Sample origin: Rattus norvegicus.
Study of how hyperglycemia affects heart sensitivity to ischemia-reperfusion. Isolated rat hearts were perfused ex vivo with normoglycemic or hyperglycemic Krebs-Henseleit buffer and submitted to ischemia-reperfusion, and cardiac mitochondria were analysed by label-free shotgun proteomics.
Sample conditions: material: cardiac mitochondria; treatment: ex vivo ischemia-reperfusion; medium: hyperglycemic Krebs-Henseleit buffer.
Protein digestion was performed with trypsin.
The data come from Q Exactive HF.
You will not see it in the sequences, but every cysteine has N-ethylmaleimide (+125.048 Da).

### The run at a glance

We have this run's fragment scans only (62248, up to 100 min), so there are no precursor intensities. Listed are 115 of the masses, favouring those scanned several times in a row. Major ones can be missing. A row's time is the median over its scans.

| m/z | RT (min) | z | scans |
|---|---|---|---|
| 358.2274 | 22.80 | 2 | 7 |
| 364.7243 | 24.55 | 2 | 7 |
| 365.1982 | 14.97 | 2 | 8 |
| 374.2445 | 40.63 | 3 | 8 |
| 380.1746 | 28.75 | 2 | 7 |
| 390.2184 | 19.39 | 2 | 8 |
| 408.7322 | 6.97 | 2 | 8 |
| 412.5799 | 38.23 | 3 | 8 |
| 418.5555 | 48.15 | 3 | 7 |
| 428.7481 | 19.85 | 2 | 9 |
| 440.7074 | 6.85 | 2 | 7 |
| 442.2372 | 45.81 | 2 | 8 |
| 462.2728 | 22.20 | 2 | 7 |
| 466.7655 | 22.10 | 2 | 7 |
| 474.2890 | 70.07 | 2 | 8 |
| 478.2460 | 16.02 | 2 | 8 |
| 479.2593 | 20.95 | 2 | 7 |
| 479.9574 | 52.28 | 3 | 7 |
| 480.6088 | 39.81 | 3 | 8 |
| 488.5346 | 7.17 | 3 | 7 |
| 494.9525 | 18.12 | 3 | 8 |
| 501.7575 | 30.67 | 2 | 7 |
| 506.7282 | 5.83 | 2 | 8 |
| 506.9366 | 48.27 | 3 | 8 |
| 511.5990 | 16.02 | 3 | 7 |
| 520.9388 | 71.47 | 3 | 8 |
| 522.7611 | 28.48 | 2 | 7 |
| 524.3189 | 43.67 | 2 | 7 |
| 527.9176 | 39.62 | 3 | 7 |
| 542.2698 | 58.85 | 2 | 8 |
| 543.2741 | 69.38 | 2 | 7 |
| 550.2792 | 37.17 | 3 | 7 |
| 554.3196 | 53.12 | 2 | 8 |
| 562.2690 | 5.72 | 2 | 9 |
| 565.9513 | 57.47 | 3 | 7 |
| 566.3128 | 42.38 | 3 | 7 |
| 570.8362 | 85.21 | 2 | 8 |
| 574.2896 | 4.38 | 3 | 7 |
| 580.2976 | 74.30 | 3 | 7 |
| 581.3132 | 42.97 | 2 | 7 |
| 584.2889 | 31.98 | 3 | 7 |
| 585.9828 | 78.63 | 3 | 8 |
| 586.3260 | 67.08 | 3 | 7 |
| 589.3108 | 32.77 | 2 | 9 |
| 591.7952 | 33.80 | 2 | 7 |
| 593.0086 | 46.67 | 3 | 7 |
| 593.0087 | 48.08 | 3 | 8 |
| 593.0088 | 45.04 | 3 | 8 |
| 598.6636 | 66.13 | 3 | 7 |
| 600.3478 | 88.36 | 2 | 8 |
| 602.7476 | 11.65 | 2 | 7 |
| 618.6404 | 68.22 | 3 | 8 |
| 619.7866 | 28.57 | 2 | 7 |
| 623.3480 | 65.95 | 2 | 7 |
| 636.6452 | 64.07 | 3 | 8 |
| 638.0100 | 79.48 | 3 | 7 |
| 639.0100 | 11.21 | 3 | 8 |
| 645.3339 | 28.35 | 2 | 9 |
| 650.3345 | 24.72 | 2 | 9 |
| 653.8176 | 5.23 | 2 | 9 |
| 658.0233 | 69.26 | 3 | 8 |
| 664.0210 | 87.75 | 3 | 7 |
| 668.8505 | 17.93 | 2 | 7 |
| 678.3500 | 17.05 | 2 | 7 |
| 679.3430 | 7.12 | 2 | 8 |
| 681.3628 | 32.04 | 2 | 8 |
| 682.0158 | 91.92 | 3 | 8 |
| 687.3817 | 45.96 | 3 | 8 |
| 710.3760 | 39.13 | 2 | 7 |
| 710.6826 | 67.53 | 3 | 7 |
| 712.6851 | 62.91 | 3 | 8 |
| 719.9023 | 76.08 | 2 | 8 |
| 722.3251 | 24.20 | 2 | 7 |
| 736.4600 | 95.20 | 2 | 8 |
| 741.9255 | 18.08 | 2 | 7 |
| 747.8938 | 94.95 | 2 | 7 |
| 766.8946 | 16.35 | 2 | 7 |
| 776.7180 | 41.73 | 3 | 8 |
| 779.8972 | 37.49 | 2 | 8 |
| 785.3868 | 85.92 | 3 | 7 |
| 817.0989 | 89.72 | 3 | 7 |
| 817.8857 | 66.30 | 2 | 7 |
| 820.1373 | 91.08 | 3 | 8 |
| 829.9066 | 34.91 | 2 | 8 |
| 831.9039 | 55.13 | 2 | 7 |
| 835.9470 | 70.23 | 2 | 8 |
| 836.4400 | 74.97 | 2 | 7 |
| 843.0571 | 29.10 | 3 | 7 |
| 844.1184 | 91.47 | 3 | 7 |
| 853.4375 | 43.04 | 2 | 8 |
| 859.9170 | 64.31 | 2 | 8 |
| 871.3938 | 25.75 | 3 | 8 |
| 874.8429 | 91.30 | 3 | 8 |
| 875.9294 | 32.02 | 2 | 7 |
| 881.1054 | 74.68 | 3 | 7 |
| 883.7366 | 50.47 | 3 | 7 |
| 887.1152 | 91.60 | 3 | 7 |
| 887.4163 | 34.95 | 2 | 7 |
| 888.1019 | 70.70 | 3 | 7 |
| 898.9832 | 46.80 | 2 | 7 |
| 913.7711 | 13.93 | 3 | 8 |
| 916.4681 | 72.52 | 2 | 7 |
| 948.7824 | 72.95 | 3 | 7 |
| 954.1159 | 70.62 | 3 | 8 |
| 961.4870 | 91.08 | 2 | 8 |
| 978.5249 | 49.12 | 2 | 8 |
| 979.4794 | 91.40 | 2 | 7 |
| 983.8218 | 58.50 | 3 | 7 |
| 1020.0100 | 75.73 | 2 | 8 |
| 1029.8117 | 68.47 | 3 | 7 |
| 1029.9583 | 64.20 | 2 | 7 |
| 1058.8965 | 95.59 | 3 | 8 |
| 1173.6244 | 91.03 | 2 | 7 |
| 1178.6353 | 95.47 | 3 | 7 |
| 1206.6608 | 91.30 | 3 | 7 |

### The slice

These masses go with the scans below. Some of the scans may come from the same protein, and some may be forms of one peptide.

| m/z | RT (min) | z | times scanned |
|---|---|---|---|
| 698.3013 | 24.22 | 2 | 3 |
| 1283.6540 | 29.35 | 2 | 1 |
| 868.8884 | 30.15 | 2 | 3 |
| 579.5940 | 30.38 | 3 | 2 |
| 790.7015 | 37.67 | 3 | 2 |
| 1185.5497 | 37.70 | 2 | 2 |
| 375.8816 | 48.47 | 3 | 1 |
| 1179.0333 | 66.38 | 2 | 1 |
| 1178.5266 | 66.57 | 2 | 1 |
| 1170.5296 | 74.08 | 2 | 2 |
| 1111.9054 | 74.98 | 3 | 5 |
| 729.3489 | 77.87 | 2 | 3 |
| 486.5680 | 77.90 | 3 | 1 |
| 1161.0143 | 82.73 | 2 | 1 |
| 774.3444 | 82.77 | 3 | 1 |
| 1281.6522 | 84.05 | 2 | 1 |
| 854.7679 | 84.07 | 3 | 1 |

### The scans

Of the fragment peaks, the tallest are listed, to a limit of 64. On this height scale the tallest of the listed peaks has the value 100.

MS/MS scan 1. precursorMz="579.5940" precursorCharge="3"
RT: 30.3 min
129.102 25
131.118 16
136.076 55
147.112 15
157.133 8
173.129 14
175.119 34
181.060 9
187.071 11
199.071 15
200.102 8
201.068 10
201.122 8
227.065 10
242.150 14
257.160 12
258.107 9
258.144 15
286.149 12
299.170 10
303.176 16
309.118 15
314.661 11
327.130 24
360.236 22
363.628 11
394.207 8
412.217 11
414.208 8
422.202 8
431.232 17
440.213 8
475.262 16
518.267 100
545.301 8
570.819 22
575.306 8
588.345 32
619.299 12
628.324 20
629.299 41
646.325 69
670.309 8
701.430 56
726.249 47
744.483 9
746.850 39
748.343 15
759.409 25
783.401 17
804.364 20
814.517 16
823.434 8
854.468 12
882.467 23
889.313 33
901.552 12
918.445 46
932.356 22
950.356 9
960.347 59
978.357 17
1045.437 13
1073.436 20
Hits:
1. EDCDRYALQSQQR 99%
From: 3-ketoacyl-CoA thiolase, mitochondrial (Acaa2, P13437)
Peak identities: immonium Y at 136.08, y1+ at 175.12, b2-H2O+ at 227.07, internal LQ at 242.15, y2-NH3+ at 286.15, y2+ at 303.18, y5-H2O++ at 314.66, b5-H2O++ at 363.63, y3-NH3+ at 414.21, y3+ at 431.23, y4+ at 518.27, y9++ at 575.31, y5-NH3+ at 629.30, y5+ at 646.33, b5-H2O+ at 726.25, y11++ at 746.85, y6+ at 759.41, y12++ at 804.36, b6-H2O+ at 889.31, b7-H2O+ at 960.35, b7+ at 978.36, b8-H2O+ at 1073.44

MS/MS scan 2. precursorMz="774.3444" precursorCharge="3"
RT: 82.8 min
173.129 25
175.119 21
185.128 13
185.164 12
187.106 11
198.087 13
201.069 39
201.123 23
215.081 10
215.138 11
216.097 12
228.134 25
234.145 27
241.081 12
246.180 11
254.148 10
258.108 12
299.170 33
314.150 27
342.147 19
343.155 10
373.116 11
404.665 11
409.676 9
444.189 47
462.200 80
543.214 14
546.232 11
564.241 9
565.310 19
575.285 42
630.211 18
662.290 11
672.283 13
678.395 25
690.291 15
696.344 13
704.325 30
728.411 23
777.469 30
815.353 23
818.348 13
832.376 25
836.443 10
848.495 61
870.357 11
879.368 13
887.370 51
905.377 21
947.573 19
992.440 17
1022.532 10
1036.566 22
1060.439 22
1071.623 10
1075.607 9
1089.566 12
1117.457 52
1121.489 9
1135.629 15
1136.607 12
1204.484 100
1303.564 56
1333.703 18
Hits:
1. LCGSGFQSIVSGCQEICSK 99%
From: 3-ketoacyl-CoA thiolase, mitochondrial (Acaa2, P13437)
Peak identities: internal SI-CO at 173.13, internal VS at 187.11, internal QS-H2O at 198.09, internal SI at 201.12, internal QS at 216.10, y2+ at 234.15, internal QE at 258.11, a2+ at 314.15, b2+ at 342.15, internal CGS at 373.12, y3-H2O+ at 444.19, y3+ at 462.20, b5+ at 543.21, y4+ at 575.29, a6+ at 662.29, b6-H2O+ at 672.28, b6+ at 690.29, y5+ at 704.33, y6-NH3+ at 815.35, b7+ at 818.35, y6+ at 832.38, b8-H2O+ at 887.37, b8+ at 905.38, y7+ at 1060.44, y8+ at 1117.46, y9+ at 1204.48, y10+ at 1303.56

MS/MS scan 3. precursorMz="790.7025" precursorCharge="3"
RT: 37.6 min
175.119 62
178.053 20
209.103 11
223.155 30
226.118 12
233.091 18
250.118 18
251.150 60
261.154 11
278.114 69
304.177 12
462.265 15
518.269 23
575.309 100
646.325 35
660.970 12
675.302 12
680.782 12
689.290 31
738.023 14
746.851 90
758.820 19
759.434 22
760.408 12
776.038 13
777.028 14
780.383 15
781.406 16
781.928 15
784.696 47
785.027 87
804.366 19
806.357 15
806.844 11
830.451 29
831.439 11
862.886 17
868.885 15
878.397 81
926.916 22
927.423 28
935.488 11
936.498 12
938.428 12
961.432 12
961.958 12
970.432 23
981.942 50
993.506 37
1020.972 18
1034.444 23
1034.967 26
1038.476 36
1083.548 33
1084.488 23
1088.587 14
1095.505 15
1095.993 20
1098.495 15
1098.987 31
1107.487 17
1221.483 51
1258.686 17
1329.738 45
Against scan 1, this peptide measures about 633.33 Da heavier. Shared peaks include scan 1's y1+, y4+, y5+, y9++, y11++ and y12++.
Hits:
1. YNISREDCDRYALQSQQR 99%
From: 3-ketoacyl-CoA thiolase, mitochondrial (Acaa2, P13437)
Peak identities: y1+ at 175.12, a2+ at 250.12, b2+ at 278.11, y4+ at 518.27, y9++ at 575.31, y5+ at 646.33, b10-NH3++ at 680.78, b10++ at 689.29, y11++ at 746.85, parent-H2O+++ at 784.70, parent-NH3+++ at 785.03, y12++ at 804.37, y7+ at 830.45, b13++ at 862.89, y13++ at 868.89, b7+ at 878.40, b14++ at 926.92, b14++ isotope at 927.42, y14-NH3++ at 938.43, b15-H2O++ at 961.43, b15++ at 970.43, y15-NH3++ at 981.94, y8+ at 993.51, y16-NH3++ at 1038.48, y17-NH3++ at 1095.51, b17++ at 1098.50, b17++ isotope at 1098.99, b9+ at 1221.48

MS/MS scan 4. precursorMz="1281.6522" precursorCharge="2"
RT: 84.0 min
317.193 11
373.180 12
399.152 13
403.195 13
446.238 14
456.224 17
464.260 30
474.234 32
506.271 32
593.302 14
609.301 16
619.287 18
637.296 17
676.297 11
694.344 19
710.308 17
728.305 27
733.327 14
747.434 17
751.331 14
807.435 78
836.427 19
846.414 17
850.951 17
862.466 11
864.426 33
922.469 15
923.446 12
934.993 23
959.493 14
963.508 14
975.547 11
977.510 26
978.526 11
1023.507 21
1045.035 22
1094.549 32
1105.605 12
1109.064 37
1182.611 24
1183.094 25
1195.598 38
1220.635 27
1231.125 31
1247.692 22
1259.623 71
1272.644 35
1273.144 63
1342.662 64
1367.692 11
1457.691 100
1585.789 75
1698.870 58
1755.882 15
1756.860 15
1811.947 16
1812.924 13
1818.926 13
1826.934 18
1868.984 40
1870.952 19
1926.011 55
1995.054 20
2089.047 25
Hits:
1. TPFGAYGGLLKDFTATDLTEFAAR 99%
From: 3-ketoacyl-CoA thiolase, mitochondrial (Acaa2, P13437)
Peak identities: y3+ at 317.19, b4+ at 403.20, a5+ at 446.24, b5-H2O+ at 456.22, y4+ at 464.26, b5+ at 474.23, y5+ at 593.30, a6+ at 609.30, b6-H2O+ at 619.29, b6+ at 637.30, b7-H2O+ at 676.30, y6+ at 694.34, b8-H2O+ at 733.33, b8+ at 751.33, y7+ at 807.44, a9+ at 836.43, b9-H2O+ at 846.41, b9+ at 864.43, y8+ at 922.47, b18++ at 934.99, b10-H2O+ at 959.49, y18++ at 963.51, b10+ at 977.51, y9+ at 1023.51, y19++ at 1045.04, y10+ at 1094.55, b11+ at 1105.61, y21++ at 1109.06, y22++ at 1182.61, y11+ at 1195.60, b12+ at 1220.64, y23++ at 1231.13, parent-H2O++ at 1272.64, parent-NH3++ at 1273.14, y12+ at 1342.66, b13+ at 1367.69, y13+ at 1457.69, y14+ at 1585.79, y15+ at 1698.87, b17+ at 1755.88, y16+ at 1811.95, y17+ at 1868.98, y18+ at 1926.01, y19+ at 2089.05

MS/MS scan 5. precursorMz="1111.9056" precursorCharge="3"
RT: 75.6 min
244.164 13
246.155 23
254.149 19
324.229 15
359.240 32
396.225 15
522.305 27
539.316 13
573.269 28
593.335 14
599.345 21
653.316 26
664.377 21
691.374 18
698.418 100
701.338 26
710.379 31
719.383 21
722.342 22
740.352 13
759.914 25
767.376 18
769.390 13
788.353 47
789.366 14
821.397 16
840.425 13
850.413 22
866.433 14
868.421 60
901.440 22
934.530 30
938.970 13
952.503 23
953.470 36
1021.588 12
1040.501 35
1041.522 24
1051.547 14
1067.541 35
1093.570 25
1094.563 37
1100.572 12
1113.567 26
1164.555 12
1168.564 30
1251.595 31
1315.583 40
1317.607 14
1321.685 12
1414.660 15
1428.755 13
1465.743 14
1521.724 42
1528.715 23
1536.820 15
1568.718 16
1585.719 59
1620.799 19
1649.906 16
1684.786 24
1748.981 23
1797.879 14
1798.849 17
Hits:
1. AALSAGKVPPETIDSVIVGNVM[+15.9949]QSSSDAAYLAR 99%
From: 3-ketoacyl-CoA thiolase, mitochondrial (Acaa2, P13437)
Peak identities: y2+ at 246.16, y3+ at 359.24, b5-H2O+ at 396.23, y4+ at 522.31, y5+ at 593.34, b7+ at 599.35, internal PPETID at 653.32, y6+ at 664.38, b8+ at 698.42, b15-H2O++ at 710.38, b15++ at 719.38, b16-H2O++ at 759.91, y8+ at 866.43, y9+ at 953.47, y10+ at 1040.50, y11+ at 1168.56, y12-CH4SO+ at 1251.60, y12+ at 1315.58, y13+ at 1414.66, y15-CH4SO+ at 1521.72, y14+ at 1528.72, b16+ at 1536.82, y15-NH3+ at 1568.72, y15+ at 1585.72, y16-CH4SO+ at 1620.80, b17+ at 1649.91, y16+ at 1684.79, b18+ at 1748.98, y17+ at 1797.88

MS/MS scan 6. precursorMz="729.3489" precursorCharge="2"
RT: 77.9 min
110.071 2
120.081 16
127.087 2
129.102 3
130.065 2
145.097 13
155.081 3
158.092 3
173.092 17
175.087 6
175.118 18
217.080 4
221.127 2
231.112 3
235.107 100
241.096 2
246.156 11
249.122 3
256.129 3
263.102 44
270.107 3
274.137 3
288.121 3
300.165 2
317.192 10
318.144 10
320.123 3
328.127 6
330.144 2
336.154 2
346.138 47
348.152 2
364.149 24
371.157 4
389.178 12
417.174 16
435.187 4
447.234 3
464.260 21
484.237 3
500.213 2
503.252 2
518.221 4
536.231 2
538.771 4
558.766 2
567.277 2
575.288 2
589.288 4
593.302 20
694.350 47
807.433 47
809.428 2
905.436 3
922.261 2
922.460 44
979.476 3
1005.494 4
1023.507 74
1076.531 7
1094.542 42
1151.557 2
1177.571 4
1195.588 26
Compared with scan 4, this peptide measures about 1104.61 Da lighter. Shared peaks include that scan's y4+, y5+, y6+, y7+, y8+, y9+, y10+ and y11+.
Hits:
1. DFTATDLTEFAAR 99%
From: 3-ketoacyl-CoA thiolase, mitochondrial (Acaa2, P13437)
Peak identities: immonium F at 120.08, internal TA-CO at 145.10, internal TA-H2O at 155.08, y1-NH3+ at 158.09, internal TA at 173.09, y1+ at 175.12, internal TD at 217.08, internal FT-CO at 221.13, internal FT-H2O at 231.11, a2+ at 235.11, y2+ at 246.16, internal FT at 249.12, internal TAT-H2O at 256.13, b2+ at 263.10, internal ATD-H2O at 270.11, internal TAT at 274.14, internal ATD at 288.12, y3-NH3+ at 300.17, y3+ at 317.19, internal EFA-H2O at 330.14, a3+ at 336.15, b3-H2O+ at 346.14, internal EFA at 348.15, b3+ at 364.15, b4-H2O+ at 417.17, b4+ at 435.19, y4-NH3+ at 447.23, y4+ at 464.26, y9-H2O++ at 503.25, b5-H2O+ at 518.22, b5+ at 536.23, y10-H2O++ at 538.77, y5-H2O+ at 575.29, y11-H2O++ at 589.29, y5+ at 593.30, y6+ at 694.35, y7+ at 807.43, y8-NH3+ at 905.44, y8+ at 922.46, y9-H2O+ at 1005.49, y9+ at 1023.51, y10-H2O+ at 1076.53, y10+ at 1094.54, y11-H2O+ at 1177.57, y11+ at 1195.59

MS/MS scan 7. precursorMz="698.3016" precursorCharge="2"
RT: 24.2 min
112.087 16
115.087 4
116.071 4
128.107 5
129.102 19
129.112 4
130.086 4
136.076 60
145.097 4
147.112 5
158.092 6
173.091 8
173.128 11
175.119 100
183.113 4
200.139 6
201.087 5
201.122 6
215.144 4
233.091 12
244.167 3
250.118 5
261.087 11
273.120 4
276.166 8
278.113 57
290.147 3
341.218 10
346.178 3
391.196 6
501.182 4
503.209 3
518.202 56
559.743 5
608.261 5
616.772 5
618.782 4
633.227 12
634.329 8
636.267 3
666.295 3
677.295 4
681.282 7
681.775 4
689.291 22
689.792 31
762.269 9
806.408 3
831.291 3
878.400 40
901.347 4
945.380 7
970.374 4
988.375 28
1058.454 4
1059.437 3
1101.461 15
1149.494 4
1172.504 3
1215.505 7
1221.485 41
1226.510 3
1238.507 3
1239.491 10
Relative to scan 3, this peptide measures about 974.50 Da lighter. Shared peaks include that scan's b2+, b7+, b9+ and y1+.
Hits:
1. YNISREDCDR 99%
From: 3-ketoacyl-CoA thiolase, mitochondrial (Acaa2, P13437)
Peak identities: immonium R-NH3 at 112.09, immonium R at 129.11, immonium Y at 136.08, y1-NH3+ at 158.09, internal IS-CO at 173.13, y1+ at 175.12, internal IS-H2O at 183.11, internal IS at 201.12, a2+ at 250.12, b2-NH3+ at 261.09, y2-NH3+ at 273.12, b2+ at 278.11, y2+ at 290.15, b3+ at 391.20, y3-NH3+ at 501.18, y7++ at 503.21, y3+ at 518.20, y8++ at 559.74, y9-NH3++ at 608.26, y9++ at 616.77, y4+ at 633.23, b5+ at 634.33, parent-H2O++ at 689.29, parent-NH3++ at 689.79, y5+ at 762.27, b7+ at 878.40, y6-NH3+ at 901.35, y7-NH3+ at 988.38, y8-NH3+ at 1101.46, y9-NH3+ at 1215.51, b9+ at 1221.49

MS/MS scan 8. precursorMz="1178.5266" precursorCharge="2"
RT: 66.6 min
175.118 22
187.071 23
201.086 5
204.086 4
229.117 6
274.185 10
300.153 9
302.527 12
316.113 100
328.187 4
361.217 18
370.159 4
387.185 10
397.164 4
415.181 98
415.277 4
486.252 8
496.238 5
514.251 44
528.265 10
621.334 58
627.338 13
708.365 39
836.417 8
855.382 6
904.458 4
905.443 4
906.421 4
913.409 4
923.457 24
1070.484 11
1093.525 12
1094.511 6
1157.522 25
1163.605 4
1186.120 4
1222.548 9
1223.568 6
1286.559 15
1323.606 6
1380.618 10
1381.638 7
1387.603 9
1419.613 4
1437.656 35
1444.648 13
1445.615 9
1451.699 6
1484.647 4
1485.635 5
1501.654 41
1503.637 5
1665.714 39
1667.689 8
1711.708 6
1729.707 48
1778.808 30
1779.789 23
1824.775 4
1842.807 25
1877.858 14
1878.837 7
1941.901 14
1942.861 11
Hits:
1. DAEVVLCGGTESM[+15.9949]SQSPYSVR 99%
From: 3-ketoacyl-CoA thiolase, mitochondrial (Acaa2, P13437)
Peak identities: y1+ at 175.12, b2+ at 187.07, internal AE at 201.09, internal EV at 229.12, y2+ at 274.19, internal AEV at 300.15, b3+ at 316.11, internal EVV at 328.19, y3+ at 361.22, a4+ at 387.19, b4-H2O+ at 397.16, b4+ at 415.18, a5+ at 486.25, b5-H2O+ at 496.24, b5+ at 514.25, y5+ at 621.33, b6+ at 627.34, y6+ at 708.37, y7+ at 836.42, b7+ at 855.38, y8-H2O+ at 905.44, y8-NH3+ at 906.42, y8+ at 923.46, b10+ at 1070.48, y10-CH4SO+ at 1093.53, y10+ at 1157.52, b12+ at 1286.56, y12-CH4SO+ at 1323.61, y12+ at 1387.60, y14-CH4SO+ at 1437.66, y13+ at 1444.65, y14-NH3+ at 1484.65, y14+ at 1501.65, y15-CH4SO+ at 1665.71, y15-H2O+ at 1711.71, y15+ at 1729.71, y16-H2O+ at 1824.78, y16+ at 1842.81, y17-CH4SO+ at 1877.86, y17+ at 1941.90

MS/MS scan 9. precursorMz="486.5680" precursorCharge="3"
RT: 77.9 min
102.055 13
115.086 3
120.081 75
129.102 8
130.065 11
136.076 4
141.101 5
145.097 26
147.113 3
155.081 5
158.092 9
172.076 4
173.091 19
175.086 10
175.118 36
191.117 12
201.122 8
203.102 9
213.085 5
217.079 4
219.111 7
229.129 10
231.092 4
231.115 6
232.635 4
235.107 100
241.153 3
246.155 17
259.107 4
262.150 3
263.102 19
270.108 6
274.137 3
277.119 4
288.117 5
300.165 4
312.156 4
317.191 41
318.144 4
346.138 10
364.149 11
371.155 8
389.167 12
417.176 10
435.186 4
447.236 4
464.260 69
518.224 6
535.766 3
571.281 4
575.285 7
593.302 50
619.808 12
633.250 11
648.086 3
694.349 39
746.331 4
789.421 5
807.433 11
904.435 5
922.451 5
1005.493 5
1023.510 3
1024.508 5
The same neutral mass as scan 6, at another charge and at about the same time. Recurring here: that scan's y2+, y3+, y4+, y5+, y6+, y7+, y8+ and y9+.
Hits:
1. DFTATDLTEFAAR 99%
From: 3-ketoacyl-CoA thiolase, mitochondrial (Acaa2, P13437)
Peak identities: immonium E at 102.06, immonium F at 120.08, internal TA-CO at 145.10, internal TA-H2O at 155.08, y1-NH3+ at 158.09, internal TA at 173.09, y1+ at 175.12, internal FA-CO at 191.12, internal TD at 217.08, internal FA at 219.11, y2-NH3+ at 229.13, y4++ at 232.64, a2+ at 235.11, y2+ at 246.16, internal EF-H2O at 259.11, b2+ at 263.10, internal ATD-H2O at 270.11, internal TAT at 274.14, internal EF at 277.12, internal ATD at 288.12, y3-NH3+ at 300.17, y3+ at 317.19, b3-H2O+ at 346.14, b3+ at 364.15, internal TATD at 389.17, b4-H2O+ at 417.18, b4+ at 435.19, y4-NH3+ at 447.24, y4+ at 464.26, b5-H2O+ at 518.22, y5+ at 593.30, b6-H2O+ at 633.25, y6+ at 694.35, b7-H2O+ at 746.33, y7-H2O+ at 789.42, y7+ at 807.43, y8+ at 922.45, y9-H2O+ at 1005.49, y9+ at 1023.51

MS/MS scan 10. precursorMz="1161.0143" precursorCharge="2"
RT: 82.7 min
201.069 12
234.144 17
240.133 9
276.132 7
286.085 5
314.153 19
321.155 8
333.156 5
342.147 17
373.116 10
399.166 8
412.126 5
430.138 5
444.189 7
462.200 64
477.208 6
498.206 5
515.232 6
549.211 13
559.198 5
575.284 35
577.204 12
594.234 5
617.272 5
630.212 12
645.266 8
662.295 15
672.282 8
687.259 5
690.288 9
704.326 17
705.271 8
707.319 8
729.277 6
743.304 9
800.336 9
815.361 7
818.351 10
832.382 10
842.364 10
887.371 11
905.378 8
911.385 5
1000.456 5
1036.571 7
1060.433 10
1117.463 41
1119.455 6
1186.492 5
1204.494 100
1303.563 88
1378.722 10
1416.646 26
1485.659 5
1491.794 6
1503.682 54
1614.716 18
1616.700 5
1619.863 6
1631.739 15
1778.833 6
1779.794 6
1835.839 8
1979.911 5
Same neutral mass as scan 2, in a different charge state and at about the same time. Recurring here: that scan's y3+, y4+, y5+, y6+, y7+, y8+, y9+ and y10+.
Hits:
1. LCGSGFQSIVSGCQEICSK 99%
From: 3-ketoacyl-CoA thiolase, mitochondrial (Acaa2, P13437)
Peak identities: y2+ at 234.14, internal FQ at 276.13, internal CG at 286.09, a2+ at 314.15, internal GFQ at 333.16, b2+ at 342.15, internal CGS at 373.12, b3+ at 399.17, internal CGSG at 430.14, y3-H2O+ at 444.19, y3+ at 462.20, y4+ at 575.28, y9-NH3++ at 594.23, a6+ at 662.30, b6-H2O+ at 672.28, b6+ at 690.29, y5+ at 704.33, b7-H2O+ at 800.34, y6-NH3+ at 815.36, b7+ at 818.35, y6+ at 832.38, b8-H2O+ at 887.37, b8+ at 905.38, b9-H2O+ at 1000.46, y7+ at 1060.43, y8+ at 1117.46, y9-H2O+ at 1186.49, y9+ at 1204.49, y10+ at 1303.56, y11+ at 1416.65, y12-H2O+ at 1485.66, y12+ at 1503.68, y13-NH3+ at 1614.72, y13+ at 1631.74, y15+ at 1835.84

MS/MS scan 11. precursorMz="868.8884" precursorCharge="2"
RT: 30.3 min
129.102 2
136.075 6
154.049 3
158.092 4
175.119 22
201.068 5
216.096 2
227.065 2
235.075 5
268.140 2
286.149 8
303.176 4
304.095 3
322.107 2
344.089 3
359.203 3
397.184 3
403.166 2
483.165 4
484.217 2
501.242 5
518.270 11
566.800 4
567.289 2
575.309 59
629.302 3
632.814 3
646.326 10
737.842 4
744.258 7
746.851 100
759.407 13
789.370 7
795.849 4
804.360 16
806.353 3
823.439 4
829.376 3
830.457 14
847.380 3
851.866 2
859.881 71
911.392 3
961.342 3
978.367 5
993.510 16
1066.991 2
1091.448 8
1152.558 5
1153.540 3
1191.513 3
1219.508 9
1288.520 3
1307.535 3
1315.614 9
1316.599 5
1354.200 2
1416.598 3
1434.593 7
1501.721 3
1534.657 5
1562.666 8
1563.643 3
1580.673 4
The same neutral mass as scan 1, in a different charge state and at about the same time. Recurring here: scan 1's y1+, y2+, y4+, y5+, y6+, y9++, y11++ and y12++.
Hits:
1. EDCDRYALQSQQR 99%
From: 3-ketoacyl-CoA thiolase, mitochondrial (Acaa2, P13437)
Peak identities: immonium Y at 136.08, y1-NH3+ at 158.09, y1+ at 175.12, internal QS at 216.10, b2-H2O+ at 227.07, y2-NH3+ at 286.15, y2+ at 303.18, internal DC at 344.09, y4-NH3+ at 501.24, y4+ at 518.27, y9-NH3++ at 566.80, y9++ at 575.31, y5-NH3+ at 629.30, y10++ at 632.81, y5+ at 646.33, y11-H2O++ at 737.84, b5+ at 744.26, y11++ at 746.85, y6+ at 759.41, y12-NH3++ at 795.85, y12++ at 804.36, y7+ at 830.46, parent-H2O++ at 859.88, b7-NH3+ at 961.34, b7+ at 978.37, y8+ at 993.51, b8+ at 1091.45, a9+ at 1191.51, b9+ at 1219.51, b10-H2O+ at 1288.52, b11-H2O+ at 1416.60, b11+ at 1434.59, a12+ at 1534.66, b12+ at 1562.67

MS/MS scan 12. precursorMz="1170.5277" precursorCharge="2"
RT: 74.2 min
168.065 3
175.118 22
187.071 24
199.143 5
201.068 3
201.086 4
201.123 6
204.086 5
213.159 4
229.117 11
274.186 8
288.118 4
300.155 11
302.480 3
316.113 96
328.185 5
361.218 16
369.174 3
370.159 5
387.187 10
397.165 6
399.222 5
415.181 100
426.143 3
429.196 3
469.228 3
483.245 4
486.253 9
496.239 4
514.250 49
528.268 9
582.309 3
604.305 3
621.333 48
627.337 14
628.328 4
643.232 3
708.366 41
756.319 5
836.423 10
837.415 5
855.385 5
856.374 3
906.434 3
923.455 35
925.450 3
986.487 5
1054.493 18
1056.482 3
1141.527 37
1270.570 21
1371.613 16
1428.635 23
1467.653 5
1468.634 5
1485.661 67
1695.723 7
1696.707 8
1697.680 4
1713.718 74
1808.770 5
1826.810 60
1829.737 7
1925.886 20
Against scan 8, the neutral mass is about 16.00 Da lighter. The peaks in common include that scan's b7+, y1+, y2+, y3+, y5+, y6+, y7+ and y8+. Moved by the same mass: that scan's y10+ to 1141.53, y12+ to 1371.61, y13+ to 1428.64, y14+ to 1485.66, y15+ to 1713.72.
Hits:
1. DAEVVLCGGTESMSQSPYSVR 99%
From: 3-ketoacyl-CoA thiolase, mitochondrial (Acaa2, P13437)
Peak identities: y1+ at 175.12, b2+ at 187.07, internal VV at 199.14, internal AE at 201.09, internal EV-CO at 201.12, internal VL at 213.16, internal EV at 229.12, y2+ at 274.19, a3+ at 288.12, internal AEV at 300.16, b3+ at 316.11, internal EVV at 328.19, y3+ at 361.22, a4+ at 387.19, internal AEVV at 399.22, b4+ at 415.18, a5+ at 486.25, b5-H2O+ at 496.24, b5+ at 514.25, y5-NH3+ at 604.31, y5+ at 621.33, b6+ at 627.34, y6+ at 708.37, y7+ at 836.42, b7+ at 855.39, y8-NH3+ at 906.43, y8+ at 923.46, y9+ at 1054.49, y10+ at 1141.53, y11+ at 1270.57, y12+ at 1371.61, y13+ at 1428.64, y14-H2O+ at 1467.65, y14-NH3+ at 1468.63, y14+ at 1485.66, y15+ at 1713.72, y16+ at 1826.81

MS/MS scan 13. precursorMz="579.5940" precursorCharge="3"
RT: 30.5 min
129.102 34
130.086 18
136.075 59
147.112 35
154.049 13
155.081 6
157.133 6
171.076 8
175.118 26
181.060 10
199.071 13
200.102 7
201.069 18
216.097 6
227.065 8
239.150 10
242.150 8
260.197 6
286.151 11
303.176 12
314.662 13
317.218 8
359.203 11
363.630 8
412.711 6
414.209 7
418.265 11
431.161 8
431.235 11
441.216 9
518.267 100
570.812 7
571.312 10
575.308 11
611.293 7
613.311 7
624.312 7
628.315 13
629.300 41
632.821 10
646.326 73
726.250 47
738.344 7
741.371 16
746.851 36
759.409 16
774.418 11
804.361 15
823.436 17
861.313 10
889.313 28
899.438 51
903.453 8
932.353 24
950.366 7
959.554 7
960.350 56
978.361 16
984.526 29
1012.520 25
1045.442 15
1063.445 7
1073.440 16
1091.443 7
Same precursor as scan 1 and at about the same time. Recurring here: that scan's y2+, y3+, y4+, y5+, y6+, y9++, y11++ and y12++.
Hits:
1. EDCDRYALQSQQR 99%
From: 3-ketoacyl-CoA thiolase, mitochondrial (Acaa2, P13437)
Peak identities: immonium Y at 136.08, y1+ at 175.12, internal QS at 216.10, b2-H2O+ at 227.07, internal LQ at 242.15, y2-NH3+ at 286.15, y2+ at 303.18, y5-H2O++ at 314.66, b5-H2O++ at 363.63, y3-NH3+ at 414.21, y3+ at 431.24, y4+ at 518.27, y9++ at 575.31, y10-NH3++ at 624.31, y5-H2O+ at 628.32, y5-NH3+ at 629.30, y10++ at 632.82, y5+ at 646.33, b5-H2O+ at 726.25, y11++ at 746.85, y6+ at 759.41, y12++ at 804.36, b6-H2O+ at 889.31, a7+ at 950.37, b7-H2O+ at 960.35, b7+ at 978.36, a8+ at 1063.45, b8-H2O+ at 1073.44, b8+ at 1091.44

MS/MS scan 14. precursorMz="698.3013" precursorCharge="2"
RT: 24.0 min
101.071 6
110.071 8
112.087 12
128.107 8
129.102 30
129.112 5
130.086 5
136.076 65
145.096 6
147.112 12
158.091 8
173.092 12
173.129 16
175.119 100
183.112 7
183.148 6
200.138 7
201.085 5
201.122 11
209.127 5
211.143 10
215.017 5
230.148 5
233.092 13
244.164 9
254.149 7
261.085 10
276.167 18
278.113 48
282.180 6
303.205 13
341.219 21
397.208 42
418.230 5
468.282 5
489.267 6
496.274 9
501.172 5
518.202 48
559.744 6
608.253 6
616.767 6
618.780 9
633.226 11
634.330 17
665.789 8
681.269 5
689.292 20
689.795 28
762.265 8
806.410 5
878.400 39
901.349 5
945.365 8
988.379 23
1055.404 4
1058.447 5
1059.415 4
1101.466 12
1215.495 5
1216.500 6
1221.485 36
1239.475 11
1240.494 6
Same precursor as scan 7 and at about the same time. Recurring here: that scan's b7+, b9+, y1+, y3+, y4+, y5+, y8++ and y9++.
Hits:
1. YNISREDCDR 99%
From: 3-ketoacyl-CoA thiolase, mitochondrial (Acaa2, P13437)
Peak identities: immonium R-NH3 at 112.09, immonium R at 129.11, immonium Y at 136.08, y1-NH3+ at 158.09, internal IS-CO at 173.13, y1+ at 175.12, internal IS-H2O at 183.11, internal IS at 201.12, b2-NH3+ at 261.09, b2+ at 278.11, y3-NH3+ at 501.17, y3+ at 518.20, y8++ at 559.74, y9-NH3++ at 608.25, y9++ at 616.77, y4+ at 633.23, b5+ at 634.33, parent-H2O++ at 689.29, parent-NH3++ at 689.80, y5+ at 762.27, b7+ at 878.40, y6-NH3+ at 901.35, y7-NH3+ at 988.38, y8-NH3+ at 1101.47, y9-NH3+ at 1215.50, y9-NH3+ isotope at 1216.50, b9+ at 1221.49

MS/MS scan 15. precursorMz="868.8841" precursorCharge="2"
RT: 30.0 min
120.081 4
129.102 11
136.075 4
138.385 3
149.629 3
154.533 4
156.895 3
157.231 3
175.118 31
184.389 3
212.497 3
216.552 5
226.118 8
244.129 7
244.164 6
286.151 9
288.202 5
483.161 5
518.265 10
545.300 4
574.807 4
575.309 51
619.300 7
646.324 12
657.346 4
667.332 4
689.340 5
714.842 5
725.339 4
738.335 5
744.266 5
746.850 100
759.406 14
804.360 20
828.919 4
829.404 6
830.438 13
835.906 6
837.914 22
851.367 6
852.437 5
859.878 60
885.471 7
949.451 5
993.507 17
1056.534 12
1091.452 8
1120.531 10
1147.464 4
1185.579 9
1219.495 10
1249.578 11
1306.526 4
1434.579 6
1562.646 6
Same neutral mass as scan 1, at another charge and at about the same time. The peaks in common include scan 1's y1+, y4+, y5+, y6+, y9++, y11++ and y12++.
Hits:
1. EDCDRYALQSQQR 99%
From: 3-ketoacyl-CoA thiolase, mitochondrial (Acaa2, P13437)
Peak identities: immonium Y at 136.08, y1+ at 175.12, y2-NH3+ at 286.15, y4+ at 518.27, y9++ at 575.31, y5+ at 646.32, y11-NH3++ at 738.34, b5+ at 744.27, y11++ at 746.85, y6+ at 759.41, y12++ at 804.36, y7+ at 830.44, parent-H2O++ at 859.88, y8+ at 993.51, b8+ at 1091.45, b9+ at 1219.50, b10+ at 1306.53, b11+ at 1434.58, b12+ at 1562.65

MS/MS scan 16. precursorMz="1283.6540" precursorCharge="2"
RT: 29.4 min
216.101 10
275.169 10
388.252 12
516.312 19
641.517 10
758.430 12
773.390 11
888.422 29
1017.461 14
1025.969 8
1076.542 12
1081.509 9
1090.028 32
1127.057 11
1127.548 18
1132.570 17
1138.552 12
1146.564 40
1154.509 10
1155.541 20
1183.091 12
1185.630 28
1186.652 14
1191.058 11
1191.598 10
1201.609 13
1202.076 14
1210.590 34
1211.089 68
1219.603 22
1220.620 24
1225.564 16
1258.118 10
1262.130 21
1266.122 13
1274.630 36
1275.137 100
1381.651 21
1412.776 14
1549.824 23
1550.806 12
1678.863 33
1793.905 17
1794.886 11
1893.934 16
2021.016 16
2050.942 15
Hits:
1. GKQTMQVDEHARPQTTLEQLQK 98%
From: a variant or close relative of 3-ketoacyl-CoA thiolase, mitochondrial (Acaa2, P13437)
Peak identities: y2+ at 275.17, y3+ at 388.25, y4+ at 516.31, y6+ at 758.43, b7+ at 773.39, b8+ at 888.42, b9+ at 1017.46, y18++ at 1076.54, b19-NH3++ at 1081.51, b19++ at 1090.03, y19++ at 1127.06, b20++ at 1146.56, b10+ at 1154.51, y10+ at 1185.63, b21-H2O++ at 1201.61, b21-NH3++ at 1202.08, b21++ at 1210.59, b21++ isotope at 1211.09, b11+ at 1225.56, parent-H2O++ at 1274.63, parent-NH3++ at 1275.14, b12+ at 1381.65, y12+ at 1412.78, y13+ at 1549.82, y14+ at 1678.86, y15+ at 1793.91, y17+ at 2021.02, b18+ at 2050.94

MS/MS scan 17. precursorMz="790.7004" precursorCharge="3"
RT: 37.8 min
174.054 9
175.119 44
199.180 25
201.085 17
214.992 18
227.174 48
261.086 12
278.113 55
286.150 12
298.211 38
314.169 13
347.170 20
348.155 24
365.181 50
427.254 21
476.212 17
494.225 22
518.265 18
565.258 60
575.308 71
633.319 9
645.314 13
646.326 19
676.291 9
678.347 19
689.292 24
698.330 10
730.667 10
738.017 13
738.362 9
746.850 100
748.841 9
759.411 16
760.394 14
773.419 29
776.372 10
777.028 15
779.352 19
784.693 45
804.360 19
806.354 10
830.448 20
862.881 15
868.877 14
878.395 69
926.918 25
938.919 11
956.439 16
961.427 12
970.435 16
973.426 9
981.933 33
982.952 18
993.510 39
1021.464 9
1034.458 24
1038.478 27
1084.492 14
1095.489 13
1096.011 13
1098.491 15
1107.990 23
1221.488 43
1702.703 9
Same precursor as scan 3 and at about the same time. Recurring here: scan 3's y4+, y5+, y7+, y8+, y9++, y11++, y12++ and y13++.
Hits:
1. YNISREDCDRYALQSQQR 99%
From: 3-ketoacyl-CoA thiolase, mitochondrial (Acaa2, P13437)
Peak identities: y1+ at 175.12, b2-NH3+ at 261.09, b2+ at 278.11, y2-NH3+ at 286.15, y4+ at 518.27, y9++ at 575.31, y5+ at 646.33, b10++ at 689.29, y16+++ at 698.33, y11++ at 746.85, y6+ at 759.41, parent-H2O+++ at 784.69, y12++ at 804.36, b12++ at 806.35, y7+ at 830.45, b13++ at 862.88, y13++ at 868.88, b7+ at 878.40, b14++ at 926.92, b15-H2O++ at 961.43, b15++ at 970.44, y15-NH3++ at 981.93, y8+ at 993.51, b16++ at 1034.46, y16-NH3++ at 1038.48, y17-NH3++ at 1095.49, b17++ at 1098.49, b9+ at 1221.49

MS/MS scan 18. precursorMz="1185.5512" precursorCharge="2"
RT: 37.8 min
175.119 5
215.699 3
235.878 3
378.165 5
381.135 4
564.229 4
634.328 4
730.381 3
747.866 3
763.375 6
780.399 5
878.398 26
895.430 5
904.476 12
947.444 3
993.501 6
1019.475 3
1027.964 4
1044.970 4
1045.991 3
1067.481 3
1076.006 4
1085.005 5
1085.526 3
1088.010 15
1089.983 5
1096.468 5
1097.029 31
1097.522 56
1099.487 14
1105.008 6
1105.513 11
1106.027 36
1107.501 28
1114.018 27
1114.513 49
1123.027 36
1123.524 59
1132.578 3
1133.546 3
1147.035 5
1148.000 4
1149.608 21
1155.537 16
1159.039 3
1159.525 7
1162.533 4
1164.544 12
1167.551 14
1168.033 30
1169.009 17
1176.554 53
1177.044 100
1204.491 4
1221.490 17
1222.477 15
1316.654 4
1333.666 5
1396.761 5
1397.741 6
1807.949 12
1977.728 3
Same neutral mass as scan 3, in a different charge state and at about the same time. The peaks in common include that scan's b7+, b9+, y1+ and y8+.
Hits:
1. YNISREDCDRYALQSQQR 90%
From: 3-ketoacyl-CoA thiolase, mitochondrial (Acaa2, P13437)
Peak identities: y1+ at 175.12, b5+ at 634.33, b6+ at 763.38, b7+ at 878.40, y8+ at 993.50, b17-NH3++ at 1089.98, y9-NH3+ at 1132.58, y9+ at 1149.61, parent-H2O++ at 1176.55, parent-NH3++ at 1177.04, b9+ at 1221.49

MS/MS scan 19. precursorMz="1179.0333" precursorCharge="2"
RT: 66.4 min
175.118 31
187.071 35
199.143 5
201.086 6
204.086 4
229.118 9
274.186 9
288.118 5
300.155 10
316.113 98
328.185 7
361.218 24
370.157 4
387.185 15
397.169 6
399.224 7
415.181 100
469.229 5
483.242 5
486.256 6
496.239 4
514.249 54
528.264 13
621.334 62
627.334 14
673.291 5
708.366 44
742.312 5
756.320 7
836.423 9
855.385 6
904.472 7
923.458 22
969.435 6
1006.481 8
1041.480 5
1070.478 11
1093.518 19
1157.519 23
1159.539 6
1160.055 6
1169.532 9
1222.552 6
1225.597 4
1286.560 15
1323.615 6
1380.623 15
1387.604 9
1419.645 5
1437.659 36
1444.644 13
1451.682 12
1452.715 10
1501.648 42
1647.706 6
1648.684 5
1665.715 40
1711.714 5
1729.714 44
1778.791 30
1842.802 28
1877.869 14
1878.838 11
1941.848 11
Hits:
1. DAEVVLCGGTESM[+15.9949]SQSPYSVR picked at isotope +1 99%
From: 3-ketoacyl-CoA thiolase, mitochondrial (Acaa2, P13437)
Peak identities: y1+ at 175.12, b2+ at 187.07, internal VV at 199.14, internal AE at 201.09, internal EV at 229.12, y2+ at 274.19, a3+ at 288.12, internal AEV at 300.16, b3+ at 316.11, internal EVV at 328.19, y3+ at 361.22, a4+ at 387.19, b4-H2O+ at 397.17, internal AEVV at 399.22, b4+ at 415.18, a5+ at 486.26, b5-H2O+ at 496.24, b5+ at 514.25, y5+ at 621.33, b6+ at 627.33, y6+ at 708.37, y7+ at 836.42, b7+ at 855.39, y8+ at 923.46, b9+ at 969.44, b10+ at 1070.48, y10-CH4SO+ at 1093.52, y10+ at 1157.52, parent-H2O++ at 1169.53, b12+ at 1286.56, y12-CH4SO+ at 1323.62, y12+ at 1387.60, y14-CH4SO+ at 1437.66, y13+ at 1444.64, y14+ at 1501.65, b15+ at 1648.68, y15-CH4SO+ at 1665.72, y15-H2O+ at 1711.71, y15+ at 1729.71, y16-CH4SO+ at 1778.79, y16+ at 1842.80, y17-CH4SO+ at 1877.87, y17+ at 1941.85

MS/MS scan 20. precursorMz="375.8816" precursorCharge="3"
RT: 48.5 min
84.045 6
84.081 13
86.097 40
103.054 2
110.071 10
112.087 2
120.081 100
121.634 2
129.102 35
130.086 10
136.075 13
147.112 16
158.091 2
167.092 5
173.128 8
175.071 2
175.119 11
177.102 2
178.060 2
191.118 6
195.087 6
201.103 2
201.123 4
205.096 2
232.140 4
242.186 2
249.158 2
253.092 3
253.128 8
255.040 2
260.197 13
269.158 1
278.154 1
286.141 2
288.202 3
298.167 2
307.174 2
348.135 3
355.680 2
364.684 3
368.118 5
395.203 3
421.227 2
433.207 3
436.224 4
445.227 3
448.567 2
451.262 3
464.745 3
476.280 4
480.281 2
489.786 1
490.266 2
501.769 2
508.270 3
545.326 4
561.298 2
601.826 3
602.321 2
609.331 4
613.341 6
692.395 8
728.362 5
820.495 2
Hits:
1. FGTKFGLDLK 99%
From: 3-ketoacyl-CoA thiolase, mitochondrial (Acaa2, P13437)
Peak identities: immonium K-NH3 at 84.08, immonium L/I at 86.10, immonium F at 120.08, y1-H2O+ at 129.10, y1-NH3+ at 130.09, y1+ at 147.11, a2+ at 177.10, b2+ at 205.10, y2-H2O+ at 242.19, y2+ at 260.20, internal GLD at 286.14, internal FGLD at 433.21, y9++ at 489.79, b9++ at 490.27, y5+ at 545.33, y6+ at 692.40, y7+ at 820.50

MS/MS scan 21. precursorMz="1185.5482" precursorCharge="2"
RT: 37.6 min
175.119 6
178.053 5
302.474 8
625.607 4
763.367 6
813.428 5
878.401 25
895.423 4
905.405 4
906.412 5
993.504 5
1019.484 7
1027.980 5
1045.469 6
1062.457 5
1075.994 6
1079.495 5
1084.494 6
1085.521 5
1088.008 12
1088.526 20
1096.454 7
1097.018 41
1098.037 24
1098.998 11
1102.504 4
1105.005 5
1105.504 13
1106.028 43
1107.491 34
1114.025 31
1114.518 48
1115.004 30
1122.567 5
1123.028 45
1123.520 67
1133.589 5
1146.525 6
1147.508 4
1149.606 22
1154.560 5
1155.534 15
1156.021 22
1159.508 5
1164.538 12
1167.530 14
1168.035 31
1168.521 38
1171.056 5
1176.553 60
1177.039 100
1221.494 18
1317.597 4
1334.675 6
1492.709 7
Same neutral mass as scan 17, at another charge and at about the same time. Shared peaks include that scan's b7+, b9+, y1+ and y8+.
Hits:
1. YNISREDCDRYALQSQQR 90%
From: 3-ketoacyl-CoA thiolase, mitochondrial (Acaa2, P13437)
Peak identities: y1+ at 175.12, b6+ at 763.37, y7-NH3+ at 813.43, b7+ at 878.40, y8+ at 993.50, y9+ at 1149.61, parent-H2O++ at 1176.55, parent-NH3++ at 1177.04, b9+ at 1221.49, y11+ at 1492.71

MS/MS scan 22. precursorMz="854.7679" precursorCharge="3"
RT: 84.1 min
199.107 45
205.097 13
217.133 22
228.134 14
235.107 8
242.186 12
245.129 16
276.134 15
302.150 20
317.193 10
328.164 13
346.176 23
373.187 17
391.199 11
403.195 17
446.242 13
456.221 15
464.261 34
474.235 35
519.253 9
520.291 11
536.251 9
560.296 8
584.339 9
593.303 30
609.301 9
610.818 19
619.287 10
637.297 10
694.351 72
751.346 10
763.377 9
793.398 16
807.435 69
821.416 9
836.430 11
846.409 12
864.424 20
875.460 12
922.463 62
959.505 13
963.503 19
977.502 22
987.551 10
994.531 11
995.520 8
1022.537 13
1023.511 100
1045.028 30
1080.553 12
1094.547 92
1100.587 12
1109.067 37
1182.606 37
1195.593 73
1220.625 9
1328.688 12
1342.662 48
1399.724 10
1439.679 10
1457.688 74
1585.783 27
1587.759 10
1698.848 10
The same neutral mass as scan 4, in a different charge state and at about the same time. Shared peaks include scan 4's y11+, y12+, y13+, y14+, y18++, y19++, y21++ and y22++.
Hits:
1. TPFGAYGGLLKDFTATDLTEFAAR 99%
From: 3-ketoacyl-CoA thiolase, mitochondrial (Acaa2, P13437)
Peak identities: b2+ at 199.11, internal FG at 205.10, internal PF-CO at 217.13, internal GGL at 228.13, internal AY at 235.11, internal LK at 242.19, internal PF at 245.13, internal FGA at 276.13, internal PFG at 302.15, y3+ at 317.19, b3-H2O+ at 328.16, b3+ at 346.18, internal PFGA at 373.19, internal KDF at 391.20, b4+ at 403.20, a5+ at 446.24, b5-H2O+ at 456.22, y4+ at 464.26, b5+ at 474.24, internal PFGAY at 536.25, y5+ at 593.30, a6+ at 609.30, b12++ at 610.82, b6-H2O+ at 619.29, b6+ at 637.30, y6+ at 694.35, b8+ at 751.35, y14++ at 793.40, y7+ at 807.44, a9+ at 836.43, b9-H2O+ at 846.41, b9+ at 864.42, y8+ at 922.46, b10-H2O+ at 959.51, y18++ at 963.50, b10+ at 977.50, y9+ at 1023.51, y19++ at 1045.03, y20++ at 1080.55, y10+ at 1094.55, y21++ at 1109.07, y22++ at 1182.61, y11+ at 1195.59, b12+ at 1220.63, y12+ at 1342.66, y13-H2O+ at 1439.68, y13+ at 1457.69, y14+ at 1585.78

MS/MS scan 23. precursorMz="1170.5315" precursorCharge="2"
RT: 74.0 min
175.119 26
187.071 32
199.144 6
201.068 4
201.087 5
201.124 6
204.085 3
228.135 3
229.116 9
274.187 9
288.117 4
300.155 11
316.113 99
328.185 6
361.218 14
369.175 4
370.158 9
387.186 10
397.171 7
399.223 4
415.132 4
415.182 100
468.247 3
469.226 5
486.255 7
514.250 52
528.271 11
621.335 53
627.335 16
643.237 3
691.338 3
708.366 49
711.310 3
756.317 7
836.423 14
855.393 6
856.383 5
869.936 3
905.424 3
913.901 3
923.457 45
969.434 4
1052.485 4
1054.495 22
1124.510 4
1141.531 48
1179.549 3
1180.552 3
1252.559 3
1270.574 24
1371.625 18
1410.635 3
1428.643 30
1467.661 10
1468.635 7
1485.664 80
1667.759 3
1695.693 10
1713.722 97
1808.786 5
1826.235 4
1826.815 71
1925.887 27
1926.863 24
Same precursor as scan 12 and at about the same time. Recurring here: scan 12's y9+, y10+, y11+, y12+, y13+, y14+, y15+ and y16+.
Hits:
1. DAEVVLCGGTESMSQSPYSVR 99%
From: 3-ketoacyl-CoA thiolase, mitochondrial (Acaa2, P13437)
Peak identities: y1+ at 175.12, b2+ at 187.07, internal VV at 199.14, internal AE at 201.09, internal EV-CO at 201.12, internal EV at 229.12, y2+ at 274.19, a3+ at 288.12, internal AEV at 300.16, b3+ at 316.11, internal EVV at 328.19, y3+ at 361.22, a4+ at 387.19, b4-H2O+ at 397.17, internal AEVV at 399.22, b4+ at 415.18, a5+ at 486.26, b5+ at 514.25, y5+ at 621.34, b6+ at 627.34, y6-NH3+ at 691.34, y6+ at 708.37, y7+ at 836.42, b7+ at 855.39, y16++ at 913.90, y8+ at 923.46, b9+ at 969.43, y9+ at 1054.50, y10-NH3+ at 1124.51, y10+ at 1141.53, y11-H2O+ at 1252.56, y11+ at 1270.57, y12+ at 1371.63, y13-H2O+ at 1410.64, y13+ at 1428.64, y14-H2O+ at 1467.66, y14-NH3+ at 1468.64, y14+ at 1485.66, y15+ at 1713.72, y16-H2O+ at 1808.79, y16+ at 1826.82, y17+ at 1925.89

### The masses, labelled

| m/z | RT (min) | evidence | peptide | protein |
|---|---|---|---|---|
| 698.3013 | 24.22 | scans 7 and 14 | YNISREDCDR | Acaa2 |
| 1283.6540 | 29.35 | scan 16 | GKQTMQVDEHARPQTTLEQLQK | a variant or close relative of Acaa2 |
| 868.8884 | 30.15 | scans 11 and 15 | EDCDRYALQSQQR | Acaa2 |
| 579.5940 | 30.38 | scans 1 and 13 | EDCDRYALQSQQR | Acaa2 |
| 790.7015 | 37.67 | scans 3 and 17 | YNISREDCDRYALQSQQR | Acaa2 |
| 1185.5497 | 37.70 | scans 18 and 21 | YNISREDCDRYALQSQQR | Acaa2 |
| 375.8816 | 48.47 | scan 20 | FGTKFGLDLK | Acaa2 |
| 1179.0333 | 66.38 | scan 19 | DAEVVLCGGTESM[+15.9949]SQSPYSVR picked at isotope +1 | Acaa2 |
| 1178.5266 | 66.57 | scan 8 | DAEVVLCGGTESM[+15.9949]SQSPYSVR | Acaa2 |
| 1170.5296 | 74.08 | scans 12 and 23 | DAEVVLCGGTESMSQSPYSVR | Acaa2 |
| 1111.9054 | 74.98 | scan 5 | AALSAGKVPPETIDSVIVGNVM[+15.9949]QSSSDAAYLAR | Acaa2 |
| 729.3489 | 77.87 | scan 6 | DFTATDLTEFAAR | Acaa2 |
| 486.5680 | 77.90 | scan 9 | DFTATDLTEFAAR | Acaa2 |
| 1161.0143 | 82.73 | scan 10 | LCGSGFQSIVSGCQEICSK | Acaa2 |
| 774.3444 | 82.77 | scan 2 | LCGSGFQSIVSGCQEICSK | Acaa2 |
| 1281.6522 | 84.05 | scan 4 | TPFGAYGGLLKDFTATDLTEFAAR | Acaa2 |
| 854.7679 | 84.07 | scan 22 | TPFGAYGGLLKDFTATDLTEFAAR | Acaa2 |

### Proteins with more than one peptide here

- Scans 1, 2, 3, 4, 5, 6, 7, 8, 9, 10, 11, 12, 13, 14, 15, 16, 17, 18, 19, 20, 21, 22 and 23: 10 peptides of 3-ketoacyl-CoA thiolase, mitochondrial (Acaa2, P13437) or of its close relatives.